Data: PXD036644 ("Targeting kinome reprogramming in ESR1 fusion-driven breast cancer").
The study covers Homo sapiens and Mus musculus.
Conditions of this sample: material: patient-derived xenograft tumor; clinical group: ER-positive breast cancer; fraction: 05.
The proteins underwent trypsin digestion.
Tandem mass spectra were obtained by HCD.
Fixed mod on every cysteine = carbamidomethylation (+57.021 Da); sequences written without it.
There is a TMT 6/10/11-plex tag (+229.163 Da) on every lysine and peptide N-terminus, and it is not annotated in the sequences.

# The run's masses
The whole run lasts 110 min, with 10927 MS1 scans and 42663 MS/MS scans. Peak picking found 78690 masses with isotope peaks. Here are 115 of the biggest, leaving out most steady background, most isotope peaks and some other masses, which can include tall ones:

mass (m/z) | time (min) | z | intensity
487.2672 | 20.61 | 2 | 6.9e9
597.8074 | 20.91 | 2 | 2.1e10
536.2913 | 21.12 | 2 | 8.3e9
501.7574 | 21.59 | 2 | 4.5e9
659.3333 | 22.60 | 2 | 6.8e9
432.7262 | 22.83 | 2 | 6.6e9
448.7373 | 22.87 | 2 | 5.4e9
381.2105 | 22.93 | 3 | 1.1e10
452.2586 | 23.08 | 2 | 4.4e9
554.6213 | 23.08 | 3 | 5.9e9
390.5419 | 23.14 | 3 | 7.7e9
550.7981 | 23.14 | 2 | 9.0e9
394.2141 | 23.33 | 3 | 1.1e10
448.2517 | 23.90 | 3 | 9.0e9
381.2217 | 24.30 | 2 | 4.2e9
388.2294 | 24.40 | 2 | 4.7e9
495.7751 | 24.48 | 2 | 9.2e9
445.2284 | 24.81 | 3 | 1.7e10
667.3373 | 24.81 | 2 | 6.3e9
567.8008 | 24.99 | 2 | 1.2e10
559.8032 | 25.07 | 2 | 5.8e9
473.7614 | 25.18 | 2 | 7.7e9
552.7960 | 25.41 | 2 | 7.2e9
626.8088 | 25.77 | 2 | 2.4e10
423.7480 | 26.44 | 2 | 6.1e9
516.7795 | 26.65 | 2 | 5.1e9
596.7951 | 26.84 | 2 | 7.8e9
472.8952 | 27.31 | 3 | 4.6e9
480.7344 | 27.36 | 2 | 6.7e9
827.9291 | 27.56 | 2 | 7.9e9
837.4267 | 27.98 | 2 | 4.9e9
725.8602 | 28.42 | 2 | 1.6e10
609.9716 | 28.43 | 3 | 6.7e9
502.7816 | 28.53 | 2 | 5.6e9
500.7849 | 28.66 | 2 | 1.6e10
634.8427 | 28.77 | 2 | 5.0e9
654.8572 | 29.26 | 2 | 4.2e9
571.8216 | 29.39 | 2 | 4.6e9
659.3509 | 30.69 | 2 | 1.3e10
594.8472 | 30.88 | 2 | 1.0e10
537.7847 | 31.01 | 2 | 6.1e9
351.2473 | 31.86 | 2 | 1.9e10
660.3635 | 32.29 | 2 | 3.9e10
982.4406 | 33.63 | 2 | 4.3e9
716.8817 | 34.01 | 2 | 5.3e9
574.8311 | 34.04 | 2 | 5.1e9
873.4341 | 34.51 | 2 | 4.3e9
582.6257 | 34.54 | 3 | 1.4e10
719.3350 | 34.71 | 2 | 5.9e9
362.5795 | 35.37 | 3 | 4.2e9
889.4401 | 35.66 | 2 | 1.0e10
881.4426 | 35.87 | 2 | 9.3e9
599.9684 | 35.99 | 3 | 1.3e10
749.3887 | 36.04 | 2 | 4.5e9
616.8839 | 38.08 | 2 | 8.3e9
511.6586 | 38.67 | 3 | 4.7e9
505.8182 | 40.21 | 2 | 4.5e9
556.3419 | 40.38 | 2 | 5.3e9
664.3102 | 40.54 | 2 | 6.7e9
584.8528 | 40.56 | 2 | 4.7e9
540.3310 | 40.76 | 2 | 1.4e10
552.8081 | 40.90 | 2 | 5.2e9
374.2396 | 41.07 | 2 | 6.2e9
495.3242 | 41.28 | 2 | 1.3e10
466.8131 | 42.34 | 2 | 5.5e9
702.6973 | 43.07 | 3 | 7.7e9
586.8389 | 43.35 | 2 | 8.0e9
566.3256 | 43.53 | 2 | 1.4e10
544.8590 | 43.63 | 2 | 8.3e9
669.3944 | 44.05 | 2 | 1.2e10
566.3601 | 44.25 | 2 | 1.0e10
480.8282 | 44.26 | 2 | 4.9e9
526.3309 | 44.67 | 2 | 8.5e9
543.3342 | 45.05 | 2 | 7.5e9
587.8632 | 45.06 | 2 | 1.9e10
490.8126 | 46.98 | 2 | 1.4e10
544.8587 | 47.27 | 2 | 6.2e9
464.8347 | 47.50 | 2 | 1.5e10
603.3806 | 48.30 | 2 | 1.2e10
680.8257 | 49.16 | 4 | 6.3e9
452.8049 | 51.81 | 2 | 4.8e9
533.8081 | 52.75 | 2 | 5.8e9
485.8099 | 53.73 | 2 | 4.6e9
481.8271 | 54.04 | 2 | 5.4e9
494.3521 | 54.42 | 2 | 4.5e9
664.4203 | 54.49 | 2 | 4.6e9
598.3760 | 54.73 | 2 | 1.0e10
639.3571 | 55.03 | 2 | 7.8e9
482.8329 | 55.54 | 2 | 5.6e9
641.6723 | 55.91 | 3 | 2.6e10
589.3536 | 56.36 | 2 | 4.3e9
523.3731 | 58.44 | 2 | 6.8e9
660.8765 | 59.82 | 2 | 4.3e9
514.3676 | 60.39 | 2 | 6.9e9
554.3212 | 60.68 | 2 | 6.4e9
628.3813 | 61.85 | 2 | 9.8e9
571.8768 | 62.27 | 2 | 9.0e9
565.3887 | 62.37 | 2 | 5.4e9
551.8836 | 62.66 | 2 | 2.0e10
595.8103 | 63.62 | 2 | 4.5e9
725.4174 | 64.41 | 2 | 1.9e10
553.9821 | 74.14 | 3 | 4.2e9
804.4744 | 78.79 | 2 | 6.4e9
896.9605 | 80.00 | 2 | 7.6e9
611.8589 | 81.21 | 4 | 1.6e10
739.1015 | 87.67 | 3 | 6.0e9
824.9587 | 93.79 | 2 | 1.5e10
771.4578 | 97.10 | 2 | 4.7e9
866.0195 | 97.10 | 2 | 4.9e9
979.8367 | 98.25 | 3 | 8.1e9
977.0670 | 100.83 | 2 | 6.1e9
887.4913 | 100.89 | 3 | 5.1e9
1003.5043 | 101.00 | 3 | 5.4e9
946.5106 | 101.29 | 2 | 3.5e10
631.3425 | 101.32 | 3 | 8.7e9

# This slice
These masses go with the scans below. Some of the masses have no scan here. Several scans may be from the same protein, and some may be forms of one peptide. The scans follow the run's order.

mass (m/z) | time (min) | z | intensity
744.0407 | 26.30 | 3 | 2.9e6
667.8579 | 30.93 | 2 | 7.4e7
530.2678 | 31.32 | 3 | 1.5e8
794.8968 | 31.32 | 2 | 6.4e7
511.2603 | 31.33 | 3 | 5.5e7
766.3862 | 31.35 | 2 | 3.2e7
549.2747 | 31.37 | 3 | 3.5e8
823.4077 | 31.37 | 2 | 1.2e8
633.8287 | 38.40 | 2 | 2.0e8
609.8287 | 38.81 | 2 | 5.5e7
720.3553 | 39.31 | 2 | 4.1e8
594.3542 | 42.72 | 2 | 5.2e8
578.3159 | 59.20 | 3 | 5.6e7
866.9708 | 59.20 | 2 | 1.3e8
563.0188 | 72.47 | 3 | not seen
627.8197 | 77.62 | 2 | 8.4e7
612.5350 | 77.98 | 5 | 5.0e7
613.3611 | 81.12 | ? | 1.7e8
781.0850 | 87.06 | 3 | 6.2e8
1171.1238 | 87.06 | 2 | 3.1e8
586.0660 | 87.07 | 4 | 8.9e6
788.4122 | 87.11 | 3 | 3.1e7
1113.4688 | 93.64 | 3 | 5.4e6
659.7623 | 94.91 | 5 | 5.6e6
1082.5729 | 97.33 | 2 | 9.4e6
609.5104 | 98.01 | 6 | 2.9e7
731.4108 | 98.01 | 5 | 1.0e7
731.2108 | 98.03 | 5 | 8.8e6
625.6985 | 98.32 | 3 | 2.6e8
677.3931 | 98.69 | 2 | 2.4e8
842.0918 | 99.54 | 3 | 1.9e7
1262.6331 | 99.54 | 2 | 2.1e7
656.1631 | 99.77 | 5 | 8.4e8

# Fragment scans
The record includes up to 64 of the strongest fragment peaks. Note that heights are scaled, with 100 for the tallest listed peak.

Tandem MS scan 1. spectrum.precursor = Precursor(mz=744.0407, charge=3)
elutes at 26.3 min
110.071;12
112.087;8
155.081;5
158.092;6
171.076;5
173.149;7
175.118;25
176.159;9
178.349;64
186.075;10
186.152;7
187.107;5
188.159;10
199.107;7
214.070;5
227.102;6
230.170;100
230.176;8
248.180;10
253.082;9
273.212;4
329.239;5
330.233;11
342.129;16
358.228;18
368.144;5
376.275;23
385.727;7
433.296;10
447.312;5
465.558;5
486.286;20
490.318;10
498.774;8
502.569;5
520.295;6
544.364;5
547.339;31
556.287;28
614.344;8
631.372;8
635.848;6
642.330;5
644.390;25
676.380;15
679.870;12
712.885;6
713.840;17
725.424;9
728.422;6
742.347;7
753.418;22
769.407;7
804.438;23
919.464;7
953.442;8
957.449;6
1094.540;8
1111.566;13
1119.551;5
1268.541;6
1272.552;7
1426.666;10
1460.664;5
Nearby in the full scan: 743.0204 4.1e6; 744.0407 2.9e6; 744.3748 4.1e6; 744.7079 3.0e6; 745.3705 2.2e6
Rank 1: QQQRPEDAEDGAEGGGK (confidence 99%)
Peak identities: 112.087 Imm-R-NH3, 230.170 whole tag, 330.233 a1, 342.129 internal-PED, 358.228 b1, 376.275 y1, 385.727 b4++, 433.296 y2, 486.286 b2, 490.318 y3, 498.774 b6++, 547.339 y4, 556.287 b7++, 614.344 b3, 676.380 y5, 713.840 b10++, 742.347 b11++, 753.418 b4-NH3, 804.438 y7, 919.464 y8, 1094.540 b7-NH3, 1111.566 b7, 1119.551 y10, 1426.666 b10, 1460.664 y13

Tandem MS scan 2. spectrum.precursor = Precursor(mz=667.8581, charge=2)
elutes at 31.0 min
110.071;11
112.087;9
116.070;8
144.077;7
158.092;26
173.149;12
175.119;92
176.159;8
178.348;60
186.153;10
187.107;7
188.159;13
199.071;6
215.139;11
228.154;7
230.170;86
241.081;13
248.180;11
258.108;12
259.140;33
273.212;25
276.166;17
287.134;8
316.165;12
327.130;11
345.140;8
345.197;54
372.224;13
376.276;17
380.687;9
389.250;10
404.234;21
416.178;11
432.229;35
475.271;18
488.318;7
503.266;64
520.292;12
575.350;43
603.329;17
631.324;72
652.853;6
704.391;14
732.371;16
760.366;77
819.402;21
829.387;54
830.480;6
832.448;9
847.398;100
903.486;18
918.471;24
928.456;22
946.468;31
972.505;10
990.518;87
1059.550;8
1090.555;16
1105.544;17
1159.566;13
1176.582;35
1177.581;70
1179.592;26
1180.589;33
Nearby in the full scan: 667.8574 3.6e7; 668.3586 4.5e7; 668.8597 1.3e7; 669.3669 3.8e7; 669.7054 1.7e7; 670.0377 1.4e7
Rank 1: DSAQESVITR (confidence 99%)
Peak identities: 112.087 Imm-R-NH3, 158.092 y1-NH3, 175.119 y1, 187.107 internal-SV, 215.139 internal-IT, 230.170 whole tag, 258.108 internal-QE, 259.140 y2-NH3, 276.166 y2, 287.134 internal-SAQ, 327.130 internal-QES-H2O, 345.140 internal-QES, 345.197 b1, 372.224 y3-NH3, 389.250 y3, 404.234 a2, 416.178 internal-SAQE, 432.229 b2, 475.271 a3, 488.318 y4, 503.266 b3, 575.350 y5, 603.329 a4, 631.324 b4, 704.391 y6, 732.371 a5, 760.366 b5, 819.402 a6, 829.387 b6-H2O, 832.448 y7, 847.398 b6, 903.486 y8, 918.471 a7, 928.456 b7-H2O, 946.468 b7, 972.505 y9-H2O, 990.518 y9, 1059.550 b8

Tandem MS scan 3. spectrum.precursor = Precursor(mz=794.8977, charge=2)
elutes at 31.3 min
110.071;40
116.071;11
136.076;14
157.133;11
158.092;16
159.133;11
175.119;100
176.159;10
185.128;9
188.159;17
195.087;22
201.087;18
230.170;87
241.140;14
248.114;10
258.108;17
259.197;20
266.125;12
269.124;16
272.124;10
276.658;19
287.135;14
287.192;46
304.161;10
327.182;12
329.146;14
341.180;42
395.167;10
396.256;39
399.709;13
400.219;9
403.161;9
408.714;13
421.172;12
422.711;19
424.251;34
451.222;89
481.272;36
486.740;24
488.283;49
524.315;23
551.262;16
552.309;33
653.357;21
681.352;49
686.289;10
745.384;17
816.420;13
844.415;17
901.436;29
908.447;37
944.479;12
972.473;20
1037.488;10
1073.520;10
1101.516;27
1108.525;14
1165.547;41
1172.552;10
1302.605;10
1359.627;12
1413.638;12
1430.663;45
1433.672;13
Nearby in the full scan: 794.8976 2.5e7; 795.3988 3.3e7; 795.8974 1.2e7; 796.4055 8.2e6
Rank 1: GHGAEYGAEALER (confidence 99%)
Peak identities: 110.071 Imm-H, 136.076 Imm-Y, 157.133 internal-AL-CO, 158.092 y1-NH3, 175.119 y1, 185.128 internal-AL, 195.087 internal-HG, 201.087 internal-AE, 230.170 whole tag, 258.108 internal-GAE, 259.197 a1, 266.125 internal-HGA, 272.124 internal-AEA, 287.135 y2-NH3, 287.192 b1, 304.161 y2, 329.146 internal-GAEA, 395.167 internal-HGAE, 396.256 a2, 400.219 y3-NH3, 421.172 internal-GAEY, 422.711 b6++, 424.251 b2, 451.222 b7++, 481.272 b3, 486.740 b8++, 488.283 y4, 524.315 a4, 551.262 b9++, 552.309 b4, 653.357 a5, 681.352 b5, 745.384 y7, 816.420 a6, 844.415 b6, 901.436 b7, 908.447 y8, 944.479 a8, 972.473 b8, 1037.488 y9, 1073.520 a9, 1101.516 b9, 1108.525 y10, 1165.547 y11, 1172.552 b10, 1302.605 y12

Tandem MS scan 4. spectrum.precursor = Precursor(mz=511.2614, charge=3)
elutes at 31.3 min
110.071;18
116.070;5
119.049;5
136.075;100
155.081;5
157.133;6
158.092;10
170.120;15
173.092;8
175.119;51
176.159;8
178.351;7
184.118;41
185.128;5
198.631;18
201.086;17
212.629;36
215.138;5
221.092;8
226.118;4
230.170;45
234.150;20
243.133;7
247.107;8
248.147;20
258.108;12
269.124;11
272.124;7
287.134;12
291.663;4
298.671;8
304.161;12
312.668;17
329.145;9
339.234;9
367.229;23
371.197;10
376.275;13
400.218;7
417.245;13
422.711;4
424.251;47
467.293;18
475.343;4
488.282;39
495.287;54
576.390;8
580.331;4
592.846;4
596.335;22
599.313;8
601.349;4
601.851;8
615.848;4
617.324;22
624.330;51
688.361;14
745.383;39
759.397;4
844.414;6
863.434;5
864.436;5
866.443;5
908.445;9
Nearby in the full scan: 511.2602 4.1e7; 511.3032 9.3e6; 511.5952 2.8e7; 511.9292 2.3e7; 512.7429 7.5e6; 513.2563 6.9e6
Relative to scan 3, the neutral mass is about 57.02 Da lighter. The two peak together, so the shorter may have broken off the longer in the ion source. Recurring here: that scan's y1, y2, y4, y7 and y8. Moved by the same mass: scan 3's b2 to 367.229 (b1 here), b3 to 424.251 (b2 here), b4 to 495.287 (b3 here), b5 to 624.330 (b4 here), b7 to 844.414 (b6 here).
Rank 1: HGAEYGAEALER (confidence 99%)
Peak identities: 110.071 Imm-H, 136.075 Imm-Y, 157.133 internal-AL-CO, 158.092 y1-NH3, 173.092 internal-AE-CO, 175.119 y1, 184.118 b1++, 185.128 internal-AL, 201.086 internal-AE, 212.629 b2++, 215.138 internal-LE-CO, 221.092 internal-YG, 230.170 whole tag, 243.133 internal-LE, 248.147 b3++, 258.108 internal-GAE, 272.124 internal-AEA, 287.134 y2-NH3, 304.161 y2, 312.668 b4++, 329.145 internal-GAEA, 339.234 a1, 367.229 b1, 400.218 y3-NH3, 417.245 y3, 422.711 b6++, 424.251 b2, 467.293 a3, 488.282 y4, 495.287 b3, 596.335 a4, 599.313 y5-H2O, 617.324 y5, 624.330 b4, 688.361 y6, 745.383 y7, 844.414 b6, 908.445 y8

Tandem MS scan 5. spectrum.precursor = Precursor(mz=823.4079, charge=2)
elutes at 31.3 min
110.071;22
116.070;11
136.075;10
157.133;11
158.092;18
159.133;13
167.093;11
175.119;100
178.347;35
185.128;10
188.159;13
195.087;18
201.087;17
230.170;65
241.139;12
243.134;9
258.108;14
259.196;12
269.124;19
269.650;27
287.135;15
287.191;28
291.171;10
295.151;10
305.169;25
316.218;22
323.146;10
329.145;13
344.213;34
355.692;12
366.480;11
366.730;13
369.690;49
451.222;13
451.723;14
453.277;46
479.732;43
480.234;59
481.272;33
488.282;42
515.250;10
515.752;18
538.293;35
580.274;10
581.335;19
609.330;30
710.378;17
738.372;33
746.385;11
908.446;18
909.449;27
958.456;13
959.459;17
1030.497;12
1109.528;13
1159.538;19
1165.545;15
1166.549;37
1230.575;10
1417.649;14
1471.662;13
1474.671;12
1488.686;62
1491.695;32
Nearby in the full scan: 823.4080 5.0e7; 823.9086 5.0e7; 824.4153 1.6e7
Compared with scan 3, the neutral mass is about 57.02 Da heavier. Shared peaks include that scan's b1, y1, y4, y8 and y11. Moved by the same mass, divided by the ion's charge: scan 3's b2 to 481.272 (b3 here), b3 to 538.293 (b4 here), b4 to 609.330 (b5 here), b5 to 738.372 (b6 here), b6++ to 451.222 (b7++ here).
Rank 1: GGHGAEYGAEALER (confidence 99%)
Peak identities: 110.071 Imm-H, 136.075 Imm-Y, 157.133 internal-AL-CO, 158.092 y1-NH3, 167.093 internal-GH-CO, 175.119 y1, 185.128 internal-AL, 195.087 internal-GH, 201.087 internal-AE, 230.170 whole tag, 243.134 internal-LE, 258.108 internal-GAE, 259.196 a1, 287.135 y2-NH3, 287.191 b1, 316.218 a2, 323.146 internal-GHGA, 329.145 internal-GAEA, 344.213 b2, 451.222 b7++, 451.723 b7++ isotope, 453.277 a3, 479.732 b8++, 481.272 b3, 488.282 y4, 515.250 b9++, 538.293 b4, 581.335 a5, 609.330 b5, 710.378 a6, 738.372 b6, 908.446 y8, 958.456 b8, 1165.545 y11

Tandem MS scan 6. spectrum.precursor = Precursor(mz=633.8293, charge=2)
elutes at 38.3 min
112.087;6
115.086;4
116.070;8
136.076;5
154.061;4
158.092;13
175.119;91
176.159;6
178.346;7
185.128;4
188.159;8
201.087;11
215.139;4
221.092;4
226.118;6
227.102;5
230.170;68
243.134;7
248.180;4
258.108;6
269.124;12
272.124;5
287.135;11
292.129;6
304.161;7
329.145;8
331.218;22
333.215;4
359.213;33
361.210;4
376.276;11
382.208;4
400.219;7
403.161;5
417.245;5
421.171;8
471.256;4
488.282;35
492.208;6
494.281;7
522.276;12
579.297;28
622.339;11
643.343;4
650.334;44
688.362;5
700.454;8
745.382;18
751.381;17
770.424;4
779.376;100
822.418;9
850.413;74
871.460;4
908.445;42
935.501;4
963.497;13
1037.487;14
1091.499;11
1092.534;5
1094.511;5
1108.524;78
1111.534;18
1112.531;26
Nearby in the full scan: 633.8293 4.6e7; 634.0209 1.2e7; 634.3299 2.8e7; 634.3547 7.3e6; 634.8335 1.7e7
Relative to scan 4, the neutral mass is about 265.12 Da lighter. Shared peaks include that scan's y1, y2, y3, y4, y6, y7 and y8. Moved by the same mass: scan 4's b4 to 359.213 (b1 here), b6 to 579.297 (b3 here).
Rank 1: EYGAEALER (confidence 99%)
Peak identities: 112.087 Imm-R-NH3, 136.076 Imm-Y, 158.092 y1-NH3, 175.119 y1, 185.128 internal-AL, 201.087 internal-AE, 215.139 internal-LE-CO, 221.092 internal-YG, 230.170 whole tag, 243.134 internal-LE, 258.108 internal-GAE, 272.124 internal-AEA, 287.135 y2-NH3, 292.129 internal-YGA, 304.161 y2, 329.145 internal-GAEA, 331.218 a1, 359.213 b1, 400.219 y3-NH3, 417.245 y3, 421.171 internal-YGAE, 471.256 y4-NH3, 488.282 y4, 494.281 a2, 522.276 b2, 579.297 b3, 622.339 a4, 650.334 b4, 688.362 y6, 745.382 y7, 751.381 a5, 779.376 b5, 822.418 a6, 850.413 b6, 908.445 y8, 935.501 a7, 963.497 b7, 1092.534 b8

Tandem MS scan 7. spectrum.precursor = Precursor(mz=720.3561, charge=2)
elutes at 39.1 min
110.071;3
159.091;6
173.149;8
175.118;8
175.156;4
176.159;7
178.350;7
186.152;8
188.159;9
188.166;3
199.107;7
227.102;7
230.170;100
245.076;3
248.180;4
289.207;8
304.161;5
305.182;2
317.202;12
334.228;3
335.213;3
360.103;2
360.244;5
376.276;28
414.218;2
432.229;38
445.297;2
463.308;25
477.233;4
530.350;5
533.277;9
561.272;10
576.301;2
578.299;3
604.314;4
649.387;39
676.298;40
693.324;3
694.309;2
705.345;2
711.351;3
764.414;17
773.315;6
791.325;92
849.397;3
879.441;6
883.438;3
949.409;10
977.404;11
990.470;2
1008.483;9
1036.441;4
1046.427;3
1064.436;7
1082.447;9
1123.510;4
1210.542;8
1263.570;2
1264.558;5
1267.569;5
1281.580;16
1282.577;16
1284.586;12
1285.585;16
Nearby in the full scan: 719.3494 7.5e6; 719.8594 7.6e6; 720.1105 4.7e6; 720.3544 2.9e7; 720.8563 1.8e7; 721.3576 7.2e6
Rank 1: SDEDDWSK (confidence 99%)
Peak identities: 159.091 Imm-W, 230.170 whole tag, 245.076 internal-DE, 289.207 a1, 317.202 b1, 360.103 internal-DED, 376.276 y1, 414.218 b2-H2O, 432.229 b2, 445.297 y2-H2O, 463.308 y2, 533.277 a3, 561.272 b3, 649.387 y3, 676.298 b4, 711.351 precursor-H2O++, 764.414 y4, 773.315 b5-H2O, 791.325 b5, 879.441 y5, 949.409 a6, 977.404 b6, 990.470 y6-H2O, 1008.483 y6, 1036.441 a7, 1046.427 b7-H2O, 1064.436 b7, 1123.510 y7

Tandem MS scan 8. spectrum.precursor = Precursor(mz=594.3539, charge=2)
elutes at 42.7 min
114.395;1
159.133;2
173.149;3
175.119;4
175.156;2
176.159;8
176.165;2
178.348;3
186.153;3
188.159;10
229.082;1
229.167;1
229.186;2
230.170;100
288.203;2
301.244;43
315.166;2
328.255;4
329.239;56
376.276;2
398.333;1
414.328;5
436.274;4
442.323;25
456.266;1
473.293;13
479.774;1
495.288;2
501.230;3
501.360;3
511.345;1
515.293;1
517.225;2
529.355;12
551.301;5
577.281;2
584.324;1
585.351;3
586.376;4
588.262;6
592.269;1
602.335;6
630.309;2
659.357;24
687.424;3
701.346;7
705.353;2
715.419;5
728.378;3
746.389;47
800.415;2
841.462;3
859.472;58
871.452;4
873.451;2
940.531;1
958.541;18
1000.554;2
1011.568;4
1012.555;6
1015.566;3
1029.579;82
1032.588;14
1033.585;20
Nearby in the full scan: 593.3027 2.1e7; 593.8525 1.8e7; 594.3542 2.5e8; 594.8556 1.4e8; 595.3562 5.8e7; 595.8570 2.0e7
Rank 1: VLSGED[Dehydrated]K (confidence 90%)
Peak identities: 230.170 whole tag, 301.244 a1, 329.239 b1, 376.276 y1, 414.328 a2, 442.323 b2, 456.266 y2-NH3, 473.293 y2, 501.360 a3, 511.345 b3-H2O, 529.355 b3, 584.324 y3-H2O, 585.351 precursor-H2O++, 586.376 b4, 602.335 y3, 659.357 y4, 687.424 a5, 715.419 b5, 728.378 y5-H2O, 746.389 y5, 841.462 y6-H2O, 859.472 y6

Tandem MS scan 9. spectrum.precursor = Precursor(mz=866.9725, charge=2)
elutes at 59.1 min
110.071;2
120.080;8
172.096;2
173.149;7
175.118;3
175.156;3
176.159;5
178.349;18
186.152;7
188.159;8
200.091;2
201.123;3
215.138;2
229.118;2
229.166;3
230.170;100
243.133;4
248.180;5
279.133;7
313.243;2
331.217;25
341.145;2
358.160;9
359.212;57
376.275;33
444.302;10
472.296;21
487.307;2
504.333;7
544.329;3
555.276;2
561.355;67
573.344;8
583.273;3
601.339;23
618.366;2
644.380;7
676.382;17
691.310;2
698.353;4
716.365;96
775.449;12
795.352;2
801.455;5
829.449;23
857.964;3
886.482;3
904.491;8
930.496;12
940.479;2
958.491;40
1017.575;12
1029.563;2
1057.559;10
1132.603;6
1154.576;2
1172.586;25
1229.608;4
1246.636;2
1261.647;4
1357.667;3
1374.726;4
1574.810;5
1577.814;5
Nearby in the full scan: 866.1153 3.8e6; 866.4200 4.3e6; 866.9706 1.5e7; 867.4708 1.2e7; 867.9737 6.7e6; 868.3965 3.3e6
Rank 1: ELEDLEVDGQK (confidence 99%)
Peak identities: 201.123 internal-DL-CO, 215.138 internal-LE-CO, 229.118 internal-DL, 230.170 whole tag, 243.133 internal-LE, 331.217 a1, 358.160 internal-LED, 359.212 b1, 376.275 y1, 444.302 a2, 472.296 b2, 487.307 y2-NH3, 504.333 y2, 544.329 y3-NH3, 561.355 y3, 573.344 a3, 601.339 b3, 676.382 y4, 698.353 b4-H2O, 716.365 b4, 775.449 y5, 801.455 a5, 829.449 b5, 857.964 precursor-H2O++, 886.482 y6-H2O, 904.491 y6, 930.496 a6, 940.479 b6-H2O, 958.491 b6, 1017.575 y7, 1029.563 a7, 1057.559 b7, 1132.603 y8, 1154.576 b8-H2O, 1172.586 b8, 1229.608 b9, 1261.647 y9, 1357.667 b10, 1374.726 y10

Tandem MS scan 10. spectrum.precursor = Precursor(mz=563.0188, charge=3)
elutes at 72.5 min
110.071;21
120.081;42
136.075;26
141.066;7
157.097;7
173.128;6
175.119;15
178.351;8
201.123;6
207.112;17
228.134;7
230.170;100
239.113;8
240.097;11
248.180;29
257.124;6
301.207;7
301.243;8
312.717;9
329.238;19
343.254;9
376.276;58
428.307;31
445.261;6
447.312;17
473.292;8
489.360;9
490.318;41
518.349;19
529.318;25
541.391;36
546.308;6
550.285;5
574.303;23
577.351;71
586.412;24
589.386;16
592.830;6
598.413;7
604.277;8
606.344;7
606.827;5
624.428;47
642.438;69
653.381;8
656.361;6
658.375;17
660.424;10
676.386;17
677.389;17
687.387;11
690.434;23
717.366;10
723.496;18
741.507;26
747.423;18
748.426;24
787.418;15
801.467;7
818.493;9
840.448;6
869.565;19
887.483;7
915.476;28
Rank 1: VVITVQQLSNK (confidence 99%)
Peak identities: 173.128 internal-TV-CO, 201.123 internal-TV, 228.134 internal-VQ, 230.170 whole tag, 257.124 internal-QQ, 301.243 a1, 329.238 b1, 376.276 y1, 428.307 b2, 473.292 y2-NH3, 490.318 y2, 541.391 b3, 577.351 y3, 624.428 b4-H2O, 642.438 b4, 690.434 y4, 723.496 b5-H2O, 741.507 b5, 801.467 y5-NH3, 818.493 y5, 869.565 b6

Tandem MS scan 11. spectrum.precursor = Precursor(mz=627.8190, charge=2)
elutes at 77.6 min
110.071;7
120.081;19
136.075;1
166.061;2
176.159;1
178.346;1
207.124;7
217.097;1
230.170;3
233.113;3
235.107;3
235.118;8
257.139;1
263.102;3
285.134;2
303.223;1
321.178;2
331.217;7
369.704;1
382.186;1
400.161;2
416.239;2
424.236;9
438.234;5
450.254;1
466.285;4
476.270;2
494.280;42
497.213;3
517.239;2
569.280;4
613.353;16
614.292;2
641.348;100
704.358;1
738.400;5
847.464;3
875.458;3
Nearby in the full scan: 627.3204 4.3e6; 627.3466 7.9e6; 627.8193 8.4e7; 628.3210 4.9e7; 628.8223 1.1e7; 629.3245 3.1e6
Rank 1: TYFPHFDV (confidence 99%)
Peak identities: 110.071 Imm-H, 120.081 Imm-F, 136.075 Imm-Y, 207.124 internal-PH-CO, 230.170 whole tag, 233.113 y2, 235.107 internal-FD-CO, 235.118 internal-PH, 257.139 internal-HF-CO, 263.102 internal-FD, 285.134 internal-HF, 303.223 a1, 331.217 b1, 382.186 internal-FPH, 400.161 internal-HFD, 438.234 b5++, 466.285 a2, 476.270 b2-H2O, 494.280 b2, 497.213 internal-PHFD, 517.239 y4, 569.280 b7++, 613.353 a3, 614.292 y5, 641.348 b3, 738.400 b4, 847.464 a5, 875.458 b5

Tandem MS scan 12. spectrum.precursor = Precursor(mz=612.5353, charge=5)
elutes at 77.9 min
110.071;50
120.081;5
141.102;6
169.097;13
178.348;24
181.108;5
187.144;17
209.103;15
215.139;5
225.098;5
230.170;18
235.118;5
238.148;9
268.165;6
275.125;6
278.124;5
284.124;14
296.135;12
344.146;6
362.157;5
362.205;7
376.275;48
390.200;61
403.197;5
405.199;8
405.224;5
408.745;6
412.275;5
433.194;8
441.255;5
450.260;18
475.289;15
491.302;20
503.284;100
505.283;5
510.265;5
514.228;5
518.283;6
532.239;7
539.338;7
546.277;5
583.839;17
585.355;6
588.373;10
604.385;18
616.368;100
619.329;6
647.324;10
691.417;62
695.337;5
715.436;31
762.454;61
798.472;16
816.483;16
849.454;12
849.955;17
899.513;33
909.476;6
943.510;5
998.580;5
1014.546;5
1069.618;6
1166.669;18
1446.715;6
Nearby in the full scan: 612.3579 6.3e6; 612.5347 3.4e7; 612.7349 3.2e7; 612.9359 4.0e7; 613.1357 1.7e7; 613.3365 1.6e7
Rank 1: CLLVTLASHHPADFTPAVHASLDK (confidence 99%)
Peak identities: 110.071 Imm-H, 120.081 Imm-F, 141.102 internal-PA-CO, 169.097 internal-PA, 181.108 internal-HA-CO, 187.144 internal-TL-CO, 209.103 internal-HA, 215.139 internal-TL, 225.098 internal-SH, 230.170 whole tag, 235.118 internal-HP, 268.165 internal-PAV, 275.125 internal-HH, 278.124 internal-ASH-H2O, 284.124 internal-PAD, 296.135 internal-ASH, 344.146 internal-SHH-H2O, 362.157 internal-SHH, 362.205 a1, 376.275 y1, 390.200 b1, 405.224 internal-PAVH, 433.194 internal-ASHH, 441.255 y6-H2O++, 450.260 y6++, 475.289 a2, 491.302 y2, 503.284 b2, 532.239 internal-PADFT, 583.839 y9++, 588.373 a3, 604.385 y3, 616.368 b3, 691.417 y4, 715.436 b4, 762.454 y5, 798.472 b5-H2O, 816.483 b5, 849.454 y14++, 849.955 y14++ isotope, 899.513 y6, 909.476 y15-NH3++, 998.580 y7, 1069.618 y8, 1166.669 y9

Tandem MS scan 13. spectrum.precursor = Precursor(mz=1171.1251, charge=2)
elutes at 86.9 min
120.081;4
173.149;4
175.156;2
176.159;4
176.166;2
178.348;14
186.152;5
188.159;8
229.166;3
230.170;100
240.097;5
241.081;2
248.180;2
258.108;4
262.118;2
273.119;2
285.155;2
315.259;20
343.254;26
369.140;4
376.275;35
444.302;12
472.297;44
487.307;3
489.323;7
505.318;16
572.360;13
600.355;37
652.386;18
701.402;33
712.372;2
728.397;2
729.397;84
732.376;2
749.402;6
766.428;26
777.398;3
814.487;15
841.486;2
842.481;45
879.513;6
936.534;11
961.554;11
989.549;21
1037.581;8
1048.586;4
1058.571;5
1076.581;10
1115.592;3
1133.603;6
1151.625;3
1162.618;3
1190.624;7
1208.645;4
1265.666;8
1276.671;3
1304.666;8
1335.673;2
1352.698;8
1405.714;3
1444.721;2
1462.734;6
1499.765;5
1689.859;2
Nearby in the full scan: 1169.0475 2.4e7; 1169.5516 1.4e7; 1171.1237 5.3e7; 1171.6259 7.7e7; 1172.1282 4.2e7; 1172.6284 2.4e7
Rank 1: LEQELFSGGNTGINFEK (confidence 99%)
Peak identities: 120.081 Imm-F, 230.170 whole tag, 240.097 internal-EQ-H2O, 258.108 internal-EQ, 262.118 internal-NF, 273.119 internal-GNT, 285.155 internal-GIN, 315.259 a1, 343.254 b1, 376.275 y1, 444.302 a2, 472.297 b2, 487.307 y2-H2O, 505.318 y2, 572.360 a3, 600.355 b3, 652.386 y3, 701.402 a4, 712.372 b4-NH3, 729.397 b4, 749.402 y4-NH3, 766.428 y4, 814.487 a5, 842.481 b5, 879.513 y5, 936.534 y6, 961.554 a6, 989.549 b6, 1037.581 y7, 1048.586 a7, 1058.571 b7-H2O, 1076.581 b7, 1115.592 b8-H2O, 1133.603 b8, 1151.625 y8, 1162.618 precursor-NH3++, 1190.624 b9, 1208.645 y9, 1265.666 y10, 1276.671 a10, 1304.666 b10, 1335.673 y11-NH3, 1352.698 y11, 1405.714 b11, 1444.721 b12-H2O, 1462.734 b12, 1499.765 y12, 1689.859 b14

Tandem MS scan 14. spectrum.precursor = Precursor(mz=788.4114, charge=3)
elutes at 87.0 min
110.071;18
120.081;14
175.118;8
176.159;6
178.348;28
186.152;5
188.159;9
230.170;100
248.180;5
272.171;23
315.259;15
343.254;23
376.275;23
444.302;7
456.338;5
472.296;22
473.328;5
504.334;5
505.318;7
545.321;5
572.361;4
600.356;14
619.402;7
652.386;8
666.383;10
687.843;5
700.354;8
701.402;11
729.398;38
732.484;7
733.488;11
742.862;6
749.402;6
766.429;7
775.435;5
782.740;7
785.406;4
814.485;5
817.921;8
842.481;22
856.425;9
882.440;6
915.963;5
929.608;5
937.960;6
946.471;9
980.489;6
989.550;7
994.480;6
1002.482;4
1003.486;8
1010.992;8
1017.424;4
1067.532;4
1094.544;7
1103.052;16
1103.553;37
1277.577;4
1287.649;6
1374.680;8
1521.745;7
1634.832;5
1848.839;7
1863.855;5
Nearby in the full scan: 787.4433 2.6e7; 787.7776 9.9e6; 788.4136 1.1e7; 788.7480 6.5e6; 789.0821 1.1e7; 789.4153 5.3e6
Rank 1: unidentified

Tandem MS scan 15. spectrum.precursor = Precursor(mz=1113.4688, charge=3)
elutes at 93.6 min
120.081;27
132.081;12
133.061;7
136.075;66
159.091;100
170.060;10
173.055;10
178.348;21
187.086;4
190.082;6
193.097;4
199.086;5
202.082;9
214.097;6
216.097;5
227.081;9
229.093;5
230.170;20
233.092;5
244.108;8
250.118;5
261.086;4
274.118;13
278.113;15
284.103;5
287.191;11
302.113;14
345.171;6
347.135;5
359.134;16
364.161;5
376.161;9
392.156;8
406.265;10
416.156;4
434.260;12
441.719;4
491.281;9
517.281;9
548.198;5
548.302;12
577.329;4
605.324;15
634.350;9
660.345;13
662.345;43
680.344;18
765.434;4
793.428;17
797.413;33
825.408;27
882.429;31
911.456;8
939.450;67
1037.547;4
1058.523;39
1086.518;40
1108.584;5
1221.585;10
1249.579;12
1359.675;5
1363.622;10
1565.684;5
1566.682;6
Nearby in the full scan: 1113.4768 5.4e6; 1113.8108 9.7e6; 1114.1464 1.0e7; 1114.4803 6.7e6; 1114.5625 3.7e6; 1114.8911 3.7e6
Rank 1: GFGGGGYGGFYNSDGYGGNYNSQGVDWWGN (confidence 99%)
Peak identities: 120.081 Imm-F, 133.061 y1, 136.075 Imm-Y, 159.091 Imm-W, 173.055 y2-NH3, 190.082 y2, 202.082 internal-NS, 216.097 internal-SQ, 229.093 internal-GGN, 230.170 whole tag, 244.108 internal-WG, 250.118 internal-YN-CO, 274.118 internal-DW-CO, 278.113 internal-YN, 287.191 b1, 302.113 internal-DW, 359.134 y3-NH3, 376.161 y3, 392.156 internal-NYN, 406.265 a2, 434.260 b2, 491.281 b3, 548.302 b4, 577.329 a5, 605.324 b5, 634.350 a6, 662.345 b6, 797.413 a7, 825.408 b7, 882.429 b8, 911.456 a9, 939.450 b9, 1058.523 a10, 1086.518 b10, 1221.585 a11, 1249.579 b11, 1363.622 b12, 1565.684 b14, 1566.682 b14 isotope

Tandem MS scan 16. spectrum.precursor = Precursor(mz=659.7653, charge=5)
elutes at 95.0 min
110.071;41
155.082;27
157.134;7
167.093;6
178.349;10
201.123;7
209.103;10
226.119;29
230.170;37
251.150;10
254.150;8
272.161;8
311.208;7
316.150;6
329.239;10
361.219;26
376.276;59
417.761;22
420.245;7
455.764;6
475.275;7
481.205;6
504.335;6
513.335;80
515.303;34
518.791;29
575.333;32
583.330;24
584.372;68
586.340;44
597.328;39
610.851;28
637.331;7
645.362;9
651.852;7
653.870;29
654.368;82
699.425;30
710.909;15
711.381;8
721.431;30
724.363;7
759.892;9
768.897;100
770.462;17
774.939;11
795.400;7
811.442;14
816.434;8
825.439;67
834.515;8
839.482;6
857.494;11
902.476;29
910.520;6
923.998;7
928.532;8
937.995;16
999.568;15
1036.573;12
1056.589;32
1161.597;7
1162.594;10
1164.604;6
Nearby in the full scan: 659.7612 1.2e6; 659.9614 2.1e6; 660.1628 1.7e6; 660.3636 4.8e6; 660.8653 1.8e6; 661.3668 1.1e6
Rank 1: VADALASAAGHLDDLPGALSALSDLHAHK (confidence 90%)
Peak identities: 110.071 Imm-H, 155.082 internal-PG, 201.123 internal-LS, 209.103 internal-HA, 226.119 internal-PGA, 230.170 whole tag, 251.150 internal-HL, 254.150 internal-LAS-H2O, 272.161 internal-LAS, 316.150 internal-LSD, 329.239 b1, 361.219 y4++, 376.276 y1, 417.761 y5++, 475.275 y6++, 481.205 internal-HLDD, 513.335 y2, 515.303 b3, 518.791 y7++, 575.333 y8++, 584.372 y3, 586.340 b4, 597.328 b11++, 610.851 y9++, 645.362 y10-H2O++, 653.870 b12++, 654.368 y10++, 699.425 b5, 710.909 y11++, 711.381 b13++, 721.431 y4, 759.892 b14-H2O++, 768.897 b14++, 770.462 b6, 774.939 y13++, 816.434 b15-H2O++, 825.439 b15++, 834.515 y5, 839.482 b7-H2O, 857.494 b7, 902.476 b17++, 910.520 b8-H2O, 928.532 b8, 937.995 b18++, 999.568 b9, 1036.573 y7, 1056.589 b10

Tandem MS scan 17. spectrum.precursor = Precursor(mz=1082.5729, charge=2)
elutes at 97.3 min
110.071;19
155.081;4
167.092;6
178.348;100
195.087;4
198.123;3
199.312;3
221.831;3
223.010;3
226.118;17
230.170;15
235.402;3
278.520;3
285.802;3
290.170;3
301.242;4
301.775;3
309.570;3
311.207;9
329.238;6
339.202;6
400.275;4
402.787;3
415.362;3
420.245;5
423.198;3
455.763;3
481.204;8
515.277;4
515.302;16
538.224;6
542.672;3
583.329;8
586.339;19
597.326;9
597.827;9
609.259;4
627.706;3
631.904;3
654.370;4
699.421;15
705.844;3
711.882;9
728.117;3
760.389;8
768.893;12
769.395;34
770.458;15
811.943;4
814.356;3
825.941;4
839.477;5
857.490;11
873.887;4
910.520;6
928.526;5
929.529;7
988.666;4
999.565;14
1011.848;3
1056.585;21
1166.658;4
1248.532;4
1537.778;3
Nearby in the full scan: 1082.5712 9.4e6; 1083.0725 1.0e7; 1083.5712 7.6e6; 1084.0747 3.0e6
Relative to scan 16, this peptide measures about 1130.66 Da lighter. The peaks in common include scan 16's b5, b6, b7, b8, b9, b10, b11++ and b14++.
Rank 1: VADALASAAGHLDDLPGALSA (confidence 99%)
Peak identities: 110.071 Imm-H, 226.118 internal-PGA, 230.170 whole tag, 290.170 y3, 301.242 a1, 329.238 b1, 339.202 internal-LPGA, 400.275 b2, 423.198 internal-GHLD, 481.204 internal-HLDD, 515.277 y6, 515.302 b3, 586.339 b4, 597.326 b11++, 597.827 b11++ isotope, 699.421 b5, 768.893 b14++, 770.458 b6, 839.477 b7-H2O, 857.490 b7, 910.520 b8-H2O, 928.526 b8, 999.565 b9, 1056.585 b10

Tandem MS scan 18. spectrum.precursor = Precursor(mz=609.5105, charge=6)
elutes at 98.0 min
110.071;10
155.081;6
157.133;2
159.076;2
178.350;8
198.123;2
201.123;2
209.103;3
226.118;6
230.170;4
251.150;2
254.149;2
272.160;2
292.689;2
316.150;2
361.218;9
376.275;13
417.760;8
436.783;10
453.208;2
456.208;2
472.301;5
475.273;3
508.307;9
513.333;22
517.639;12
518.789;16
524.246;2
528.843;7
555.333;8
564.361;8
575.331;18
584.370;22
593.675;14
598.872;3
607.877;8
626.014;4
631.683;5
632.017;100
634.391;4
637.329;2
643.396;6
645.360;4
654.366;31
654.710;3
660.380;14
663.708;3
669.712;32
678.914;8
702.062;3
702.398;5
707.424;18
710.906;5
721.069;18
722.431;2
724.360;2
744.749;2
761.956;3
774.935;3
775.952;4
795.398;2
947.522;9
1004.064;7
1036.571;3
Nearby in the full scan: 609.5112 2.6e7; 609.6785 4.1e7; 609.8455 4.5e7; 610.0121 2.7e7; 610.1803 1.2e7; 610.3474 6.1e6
Compared with scan 16, this peptide measures about 357.23 Da heavier. Shared peaks include scan 16's y5++, y6++, y7, y7++, y8++, y10++, y11++ and y13++. Shifted by that mass, divided by the ion's charge: scan 16's b11++ to 775.952 (b12++ here), b14++ to 947.522 (b15++ here), b15++ to 1004.064 (b16++ here).
Rank 1: KVADALASAAGHLDDLPGALSALSDLHAHK (confidence 99%)
Peak identities: 110.071 Imm-H, 155.081 internal-PG, 159.076 internal-AS, 201.123 internal-LS, 209.103 internal-HA, 226.118 internal-PGA, 230.170 whole tag, 251.150 internal-HL, 254.149 internal-LAS-H2O, 272.160 internal-LAS, 292.689 y3++, 316.150 internal-LSD, 361.218 y4++, 376.275 y1, 417.760 y5++, 436.783 b4++, 453.208 internal-SDLH, 472.301 b5++, 475.273 y6++, 513.333 y2, 517.639 b12+++, 518.789 y7++, 528.843 b6++, 555.333 b13+++, 564.361 b7++, 575.331 y8++, 584.370 y3, 593.675 b14+++, 598.872 b8-H2O++, 607.877 b8++, 632.017 b15+++, 634.391 b9-H2O++, 643.396 b9++, 645.360 y10-H2O++, 654.366 y10++, 669.712 b16+++, 678.914 b10++, 702.062 b17+++, 702.398 y11-NH3++, 707.424 b11++, 710.906 y11++, 721.069 b18+++, 744.749 b19+++, 774.935 y13++, 775.952 b12++, 947.522 b15++, 1004.064 b16++, 1036.571 y7

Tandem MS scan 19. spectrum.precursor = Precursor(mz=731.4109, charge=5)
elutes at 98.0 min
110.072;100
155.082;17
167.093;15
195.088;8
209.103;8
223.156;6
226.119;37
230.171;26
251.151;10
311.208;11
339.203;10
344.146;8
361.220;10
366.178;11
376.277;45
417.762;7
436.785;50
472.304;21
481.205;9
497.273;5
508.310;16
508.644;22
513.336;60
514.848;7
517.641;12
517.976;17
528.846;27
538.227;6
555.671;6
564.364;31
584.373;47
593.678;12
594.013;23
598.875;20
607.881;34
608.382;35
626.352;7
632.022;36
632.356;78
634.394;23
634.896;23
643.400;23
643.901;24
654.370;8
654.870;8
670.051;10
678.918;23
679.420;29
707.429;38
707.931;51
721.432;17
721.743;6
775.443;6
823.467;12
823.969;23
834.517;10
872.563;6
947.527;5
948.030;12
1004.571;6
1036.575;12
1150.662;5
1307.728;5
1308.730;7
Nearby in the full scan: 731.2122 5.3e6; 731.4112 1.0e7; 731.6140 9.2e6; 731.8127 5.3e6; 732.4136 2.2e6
Rank 1: KVADALASAAGHLDDLPGALSALSDLHAHK picked at isotope +1 (confidence 99%)
Peak identities: 110.072 Imm-H, 155.082 internal-PG, 167.093 internal-GH-CO, 195.088 internal-GH, 209.103 internal-HA, 223.156 internal-HL-CO, 226.119 internal-PGA, 230.171 whole tag, 251.151 internal-HL, 339.203 internal-LPGA, 344.146 internal-LDD, 361.220 y4++, 366.178 internal-HLD, 376.277 y1, 417.762 y5++, 436.785 b4++, 472.304 b5++, 481.205 internal-HLDD, 497.273 internal-PGALSA, 513.336 y2, 517.641 b12+++, 517.976 b12+++ isotope, 528.846 b6++, 564.364 b7++, 584.373 y3, 593.678 b14+++, 594.013 b14+++ isotope, 598.875 b8-H2O++, 607.881 b8++, 608.382 b8++ isotope, 632.022 b15+++, 632.356 b15+++ isotope, 634.394 b9-H2O++, 634.896 b9-H2O++ isotope, 643.400 b9++, 643.901 b9++ isotope, 654.370 y10++, 654.870 y10++ isotope, 678.918 b10++, 679.420 b10++ isotope, 707.429 b11++, 707.931 b11++ isotope, 721.432 y4, 823.467 y14++, 823.969 y14++ isotope, 834.517 y5, 872.563 b4, 947.527 b15++, 948.030 b15++ isotope, 1036.575 y7, 1307.728 y10, 1308.730 y10 isotope

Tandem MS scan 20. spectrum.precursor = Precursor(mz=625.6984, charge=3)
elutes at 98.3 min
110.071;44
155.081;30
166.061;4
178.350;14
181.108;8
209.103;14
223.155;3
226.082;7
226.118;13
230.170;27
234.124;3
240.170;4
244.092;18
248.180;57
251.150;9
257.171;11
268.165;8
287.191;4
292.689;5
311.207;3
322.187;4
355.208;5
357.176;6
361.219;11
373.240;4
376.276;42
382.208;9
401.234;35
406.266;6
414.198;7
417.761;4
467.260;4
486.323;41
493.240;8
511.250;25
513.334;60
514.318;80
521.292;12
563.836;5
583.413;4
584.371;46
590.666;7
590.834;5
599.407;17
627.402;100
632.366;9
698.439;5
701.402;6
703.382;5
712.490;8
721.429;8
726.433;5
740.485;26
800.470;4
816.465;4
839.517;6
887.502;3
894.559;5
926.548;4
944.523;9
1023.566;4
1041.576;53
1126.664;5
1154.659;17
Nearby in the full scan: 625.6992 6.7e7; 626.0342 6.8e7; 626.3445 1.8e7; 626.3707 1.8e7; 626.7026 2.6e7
Relative to scan 16, this peptide measures about 1419.72 Da lighter. The peaks in common include that scan's y1, y2, y3, y4, y4++ and y5++.
Rank 1: PGALSALSDLHAHK (confidence 99%)
Peak identities: 110.071 Imm-H, 230.170 whole tag, 257.171 y2++, 292.689 y3++, 322.187 internal-LHA, 361.219 y4++, 376.276 y1, 417.761 y5++, 513.334 y2, 584.371 y3, 698.439 a6, 721.429 y4, 726.433 b6, 839.517 b7, 926.548 b8, 1023.566 b9-H2O, 1041.576 b9, 1126.664 a10, 1154.659 b10

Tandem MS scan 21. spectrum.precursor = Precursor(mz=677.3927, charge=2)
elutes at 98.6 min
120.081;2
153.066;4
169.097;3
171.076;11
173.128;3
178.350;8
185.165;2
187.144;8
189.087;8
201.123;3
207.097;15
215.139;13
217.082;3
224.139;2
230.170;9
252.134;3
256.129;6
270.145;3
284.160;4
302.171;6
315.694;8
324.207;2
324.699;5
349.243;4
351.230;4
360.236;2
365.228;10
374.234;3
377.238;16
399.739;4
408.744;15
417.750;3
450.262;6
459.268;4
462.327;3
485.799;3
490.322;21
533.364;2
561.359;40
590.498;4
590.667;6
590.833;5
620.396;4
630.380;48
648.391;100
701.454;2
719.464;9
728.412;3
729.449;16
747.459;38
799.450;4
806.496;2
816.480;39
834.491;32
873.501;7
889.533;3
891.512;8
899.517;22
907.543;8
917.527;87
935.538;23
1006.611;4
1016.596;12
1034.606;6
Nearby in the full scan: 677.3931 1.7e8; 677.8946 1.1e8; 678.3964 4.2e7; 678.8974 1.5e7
Rank 1: FLASVSTVLTS (confidence 50%); else FIASVSTVLTS (confidence 50%)
I/L variants: identical fragment masses.
Peak identities for the first candidate: 120.081 Imm-F, 173.128 internal-TV-CO, 187.144 internal-LT-CO, 189.087 y2-H2O, 201.123 internal-TV, 207.097 y2, 215.139 internal-LT, 230.170 whole tag, 302.171 y3-H2O, 349.243 a1, 377.238 b1, 462.327 a2, 490.322 b2, 533.364 a3, 561.359 b3, 620.396 a4, 630.380 b4-H2O, 648.391 b4, 719.464 a5, 729.449 b5-H2O, 747.459 b5, 806.496 a6, 816.480 b6-H2O, 834.491 b6, 907.543 a7, 917.527 b7-H2O, 935.538 b7, 1006.611 a8, 1016.596 b8-H2O, 1034.606 b8

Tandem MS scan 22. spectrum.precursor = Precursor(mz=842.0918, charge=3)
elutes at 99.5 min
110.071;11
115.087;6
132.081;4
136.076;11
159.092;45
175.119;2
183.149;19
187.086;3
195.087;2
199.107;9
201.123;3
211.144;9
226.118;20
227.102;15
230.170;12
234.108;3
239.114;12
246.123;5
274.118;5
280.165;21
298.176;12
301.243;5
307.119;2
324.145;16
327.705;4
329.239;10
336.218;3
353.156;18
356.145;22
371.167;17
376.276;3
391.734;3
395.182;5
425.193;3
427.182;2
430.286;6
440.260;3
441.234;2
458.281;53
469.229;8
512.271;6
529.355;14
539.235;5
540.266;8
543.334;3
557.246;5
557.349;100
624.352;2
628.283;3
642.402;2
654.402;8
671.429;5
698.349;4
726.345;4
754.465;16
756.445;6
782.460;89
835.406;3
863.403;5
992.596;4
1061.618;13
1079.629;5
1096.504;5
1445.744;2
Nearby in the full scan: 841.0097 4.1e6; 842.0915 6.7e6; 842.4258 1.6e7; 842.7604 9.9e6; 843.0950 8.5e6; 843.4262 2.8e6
Rank 1: VEVPQPLSWYPEELAWHTN (confidence 99%)
Peak identities: 110.071 Imm-H, 136.076 Imm-Y, 159.092 Imm-W, 183.149 internal-PL-CO, 199.107 internal-PE-CO, 201.123 internal-LS, 211.144 internal-PL, 226.118 internal-PQ, 227.102 internal-PE, 230.170 whole tag, 234.108 y2, 239.114 internal-HT, 246.123 internal-SW-CO, 274.118 internal-SW, 280.165 internal-PLS-H2O, 298.176 internal-PLS, 301.243 a1, 324.145 internal-WH, 329.239 b1, 353.156 y3-H2O, 356.145 internal-PEE, 371.167 y3, 395.182 internal-AWH, 425.193 internal-WHT, 430.286 a2, 458.281 b2, 469.229 internal-PEEL, 529.355 a3, 539.235 y4-H2O, 540.266 internal-PEELA, 557.246 y4, 557.349 b3, 628.283 y5, 654.402 b4, 726.345 internal-PEELAW, 754.465 a5, 782.460 b5, 863.403 y14-NH3++, 992.596 b7, 1061.618 b8-H2O, 1079.629 b8, 1096.504 y9

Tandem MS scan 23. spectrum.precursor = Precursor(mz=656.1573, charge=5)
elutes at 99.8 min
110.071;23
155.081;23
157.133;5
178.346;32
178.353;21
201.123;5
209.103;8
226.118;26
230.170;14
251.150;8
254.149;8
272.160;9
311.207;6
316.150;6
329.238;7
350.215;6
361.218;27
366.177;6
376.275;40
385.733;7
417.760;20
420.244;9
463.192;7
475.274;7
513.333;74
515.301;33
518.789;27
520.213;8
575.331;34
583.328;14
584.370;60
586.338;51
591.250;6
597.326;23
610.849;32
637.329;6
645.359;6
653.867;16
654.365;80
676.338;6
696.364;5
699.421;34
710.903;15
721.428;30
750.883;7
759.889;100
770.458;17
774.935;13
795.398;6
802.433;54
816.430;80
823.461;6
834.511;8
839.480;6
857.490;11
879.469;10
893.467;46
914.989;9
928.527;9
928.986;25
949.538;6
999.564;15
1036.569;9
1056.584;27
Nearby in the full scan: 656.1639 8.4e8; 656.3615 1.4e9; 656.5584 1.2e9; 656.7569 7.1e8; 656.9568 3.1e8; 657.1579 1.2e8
Rank 1: VADALASAAGHLDD[Dehydrated]LPGALSALSDLHAHK (confidence 45%); else VADALASAAGHLD[Dehydrated]DLPGALSALSDLHAHK (confidence 45%)
Too few site-determining ions to place the modification firmly.
Peak identities for the first candidate: 110.071 Imm-H, 155.081 internal-PG, 201.123 internal-LS, 209.103 internal-HA, 226.118 internal-PGA, 230.170 whole tag, 251.150 internal-HL, 254.149 internal-LAS-H2O, 272.160 internal-LAS, 316.150 internal-LSD, 329.238 b1, 361.218 y4++, 366.177 internal-HLD, 376.275 y1, 417.760 y5++, 463.192 internal-HLDD[Dehydrated], 475.274 y6++, 513.333 y2, 515.301 b3, 518.789 y7++, 575.331 y8++, 584.370 y3, 586.338 b4, 597.326 b11++, 610.849 y9++, 645.359 y10-H2O++, 653.867 b12++, 654.365 y10++, 699.421 b5, 710.903 y11++, 721.428 y4, 750.883 b14-H2O++, 759.889 b14++, 770.458 b6, 774.935 y13++, 816.430 b15++, 823.461 y14++, 834.511 y5, 839.480 b7-H2O, 857.490 b7, 893.467 b17++, 928.527 b8, 928.986 b18++, 949.538 y6, 999.564 b9, 1036.569 y7, 1056.584 b10

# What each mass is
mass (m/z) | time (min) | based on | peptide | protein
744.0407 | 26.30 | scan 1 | QQQRPEDAEDGAEGGGK | NSUN2
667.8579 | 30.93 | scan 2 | DSAQESVITR | RABGAP1L
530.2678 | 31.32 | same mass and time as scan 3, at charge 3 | GHGAEYGAEALER | Hba (or a close relative)
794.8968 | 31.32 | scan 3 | GHGAEYGAEALER | Hba (or a close relative)
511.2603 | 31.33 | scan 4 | HGAEYGAEALER | Hba (or a close relative)
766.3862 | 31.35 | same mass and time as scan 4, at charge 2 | HGAEYGAEALER | Hba (or a close relative)
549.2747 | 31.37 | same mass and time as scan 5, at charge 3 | GGHGAEYGAEALER | Hba (or a close relative)
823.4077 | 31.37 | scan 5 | GGHGAEYGAEALER | Hba (or a close relative)
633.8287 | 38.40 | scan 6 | EYGAEALER | Hba (or a close relative)
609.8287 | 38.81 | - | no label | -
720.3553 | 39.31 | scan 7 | SDEDDWSK | DDX3X (or a close relative)
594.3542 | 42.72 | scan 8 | VLSGED[Dehydrated]K | Hba (or a close relative)
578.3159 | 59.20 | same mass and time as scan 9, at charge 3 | ELEDLEVDGQK | NSUN2
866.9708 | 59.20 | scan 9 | ELEDLEVDGQK | NSUN2
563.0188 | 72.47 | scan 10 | VVITVQQLSNK | RABGAP1L
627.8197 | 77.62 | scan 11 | TYFPHFDV | Hba (or a close relative)
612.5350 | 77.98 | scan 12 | CLLVTLASHHPADFTPAVHASLDK | Hba (or a close relative)
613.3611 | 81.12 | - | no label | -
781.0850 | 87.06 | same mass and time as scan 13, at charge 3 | LEQELFSGGNTGINFEK | DDX3X (or a close relative)
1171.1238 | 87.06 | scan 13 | LEQELFSGGNTGINFEK | DDX3X (or a close relative)
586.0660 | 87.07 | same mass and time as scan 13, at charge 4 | LEQELFSGGNTGINFEK | DDX3X (or a close relative)
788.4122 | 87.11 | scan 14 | no label | -
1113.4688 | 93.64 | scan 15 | GFGGGGYGGFYNSDGYGGNYNSQGVDWWGN | DDX3X (or a close relative)
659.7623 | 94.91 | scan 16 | VADALASAAGHLDDLPGALSALSDLHAHK | Hba (or a close relative)
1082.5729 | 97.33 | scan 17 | VADALASAAGHLDDLPGALSA | Hba (or a close relative)
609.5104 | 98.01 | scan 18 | KVADALASAAGHLDDLPGALSALSDLHAHK | Hba (or a close relative)
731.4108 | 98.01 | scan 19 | KVADALASAAGHLDDLPGALSALSDLHAHK picked at isotope +1 | Hba (or a close relative)
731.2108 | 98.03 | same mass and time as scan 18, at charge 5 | KVADALASAAGHLDDLPGALSALSDLHAHK | Hba (or a close relative)
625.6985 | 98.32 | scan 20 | PGALSALSDLHAHK | Hba (or a close relative)
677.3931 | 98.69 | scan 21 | FLASVSTVLTS (I or L uncertain) | Hba (or a close relative)
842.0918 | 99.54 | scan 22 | VEVPQPLSWYPEELAWHTN | NSUN2
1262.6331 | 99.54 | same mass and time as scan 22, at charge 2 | VEVPQPLSWYPEELAWHTN | NSUN2
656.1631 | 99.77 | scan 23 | VADALASAAGHLDD[Dehydrated]LPGALSALSDLHAHK (site uncertain) | Hba (or a close relative)

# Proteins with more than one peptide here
- Scans 1, 9 and 22: 3 peptides of RNA cytosine C(5)-methyltransferase NSUN2 (NSUN2, Q08J23). These scans cover residues 12-28 and 101-130 of its 767 residues.
- Scans 2 and 10: 2 peptides of Rab GTPase-activating protein 1-like (RABGAP1L, Q5R372). These scans cover residues 313-323 and 571-580 of its 815 residues.
- Scans 3, 4, 5, 6, 8, 11, 12, 16, 17, 18, 19, 20, 21 and 23: 12 peptides of Hemoglobin subunit alpha (Hba, P01942, Mus musculus). These scans cover residues 2-8, 19-32, 42-49, 62-91 and 105-139 of its 142 residues. 2 of the peptides could also come from a close relative.
- Scans 7, 13 and 15: 3 peptides of ATP-dependent RNA helicase DDX3X (DDX3X, O00571). These scans cover residues 131-138, 146-162 and 633-662 of its 662 residues. Each could also come from a close relative.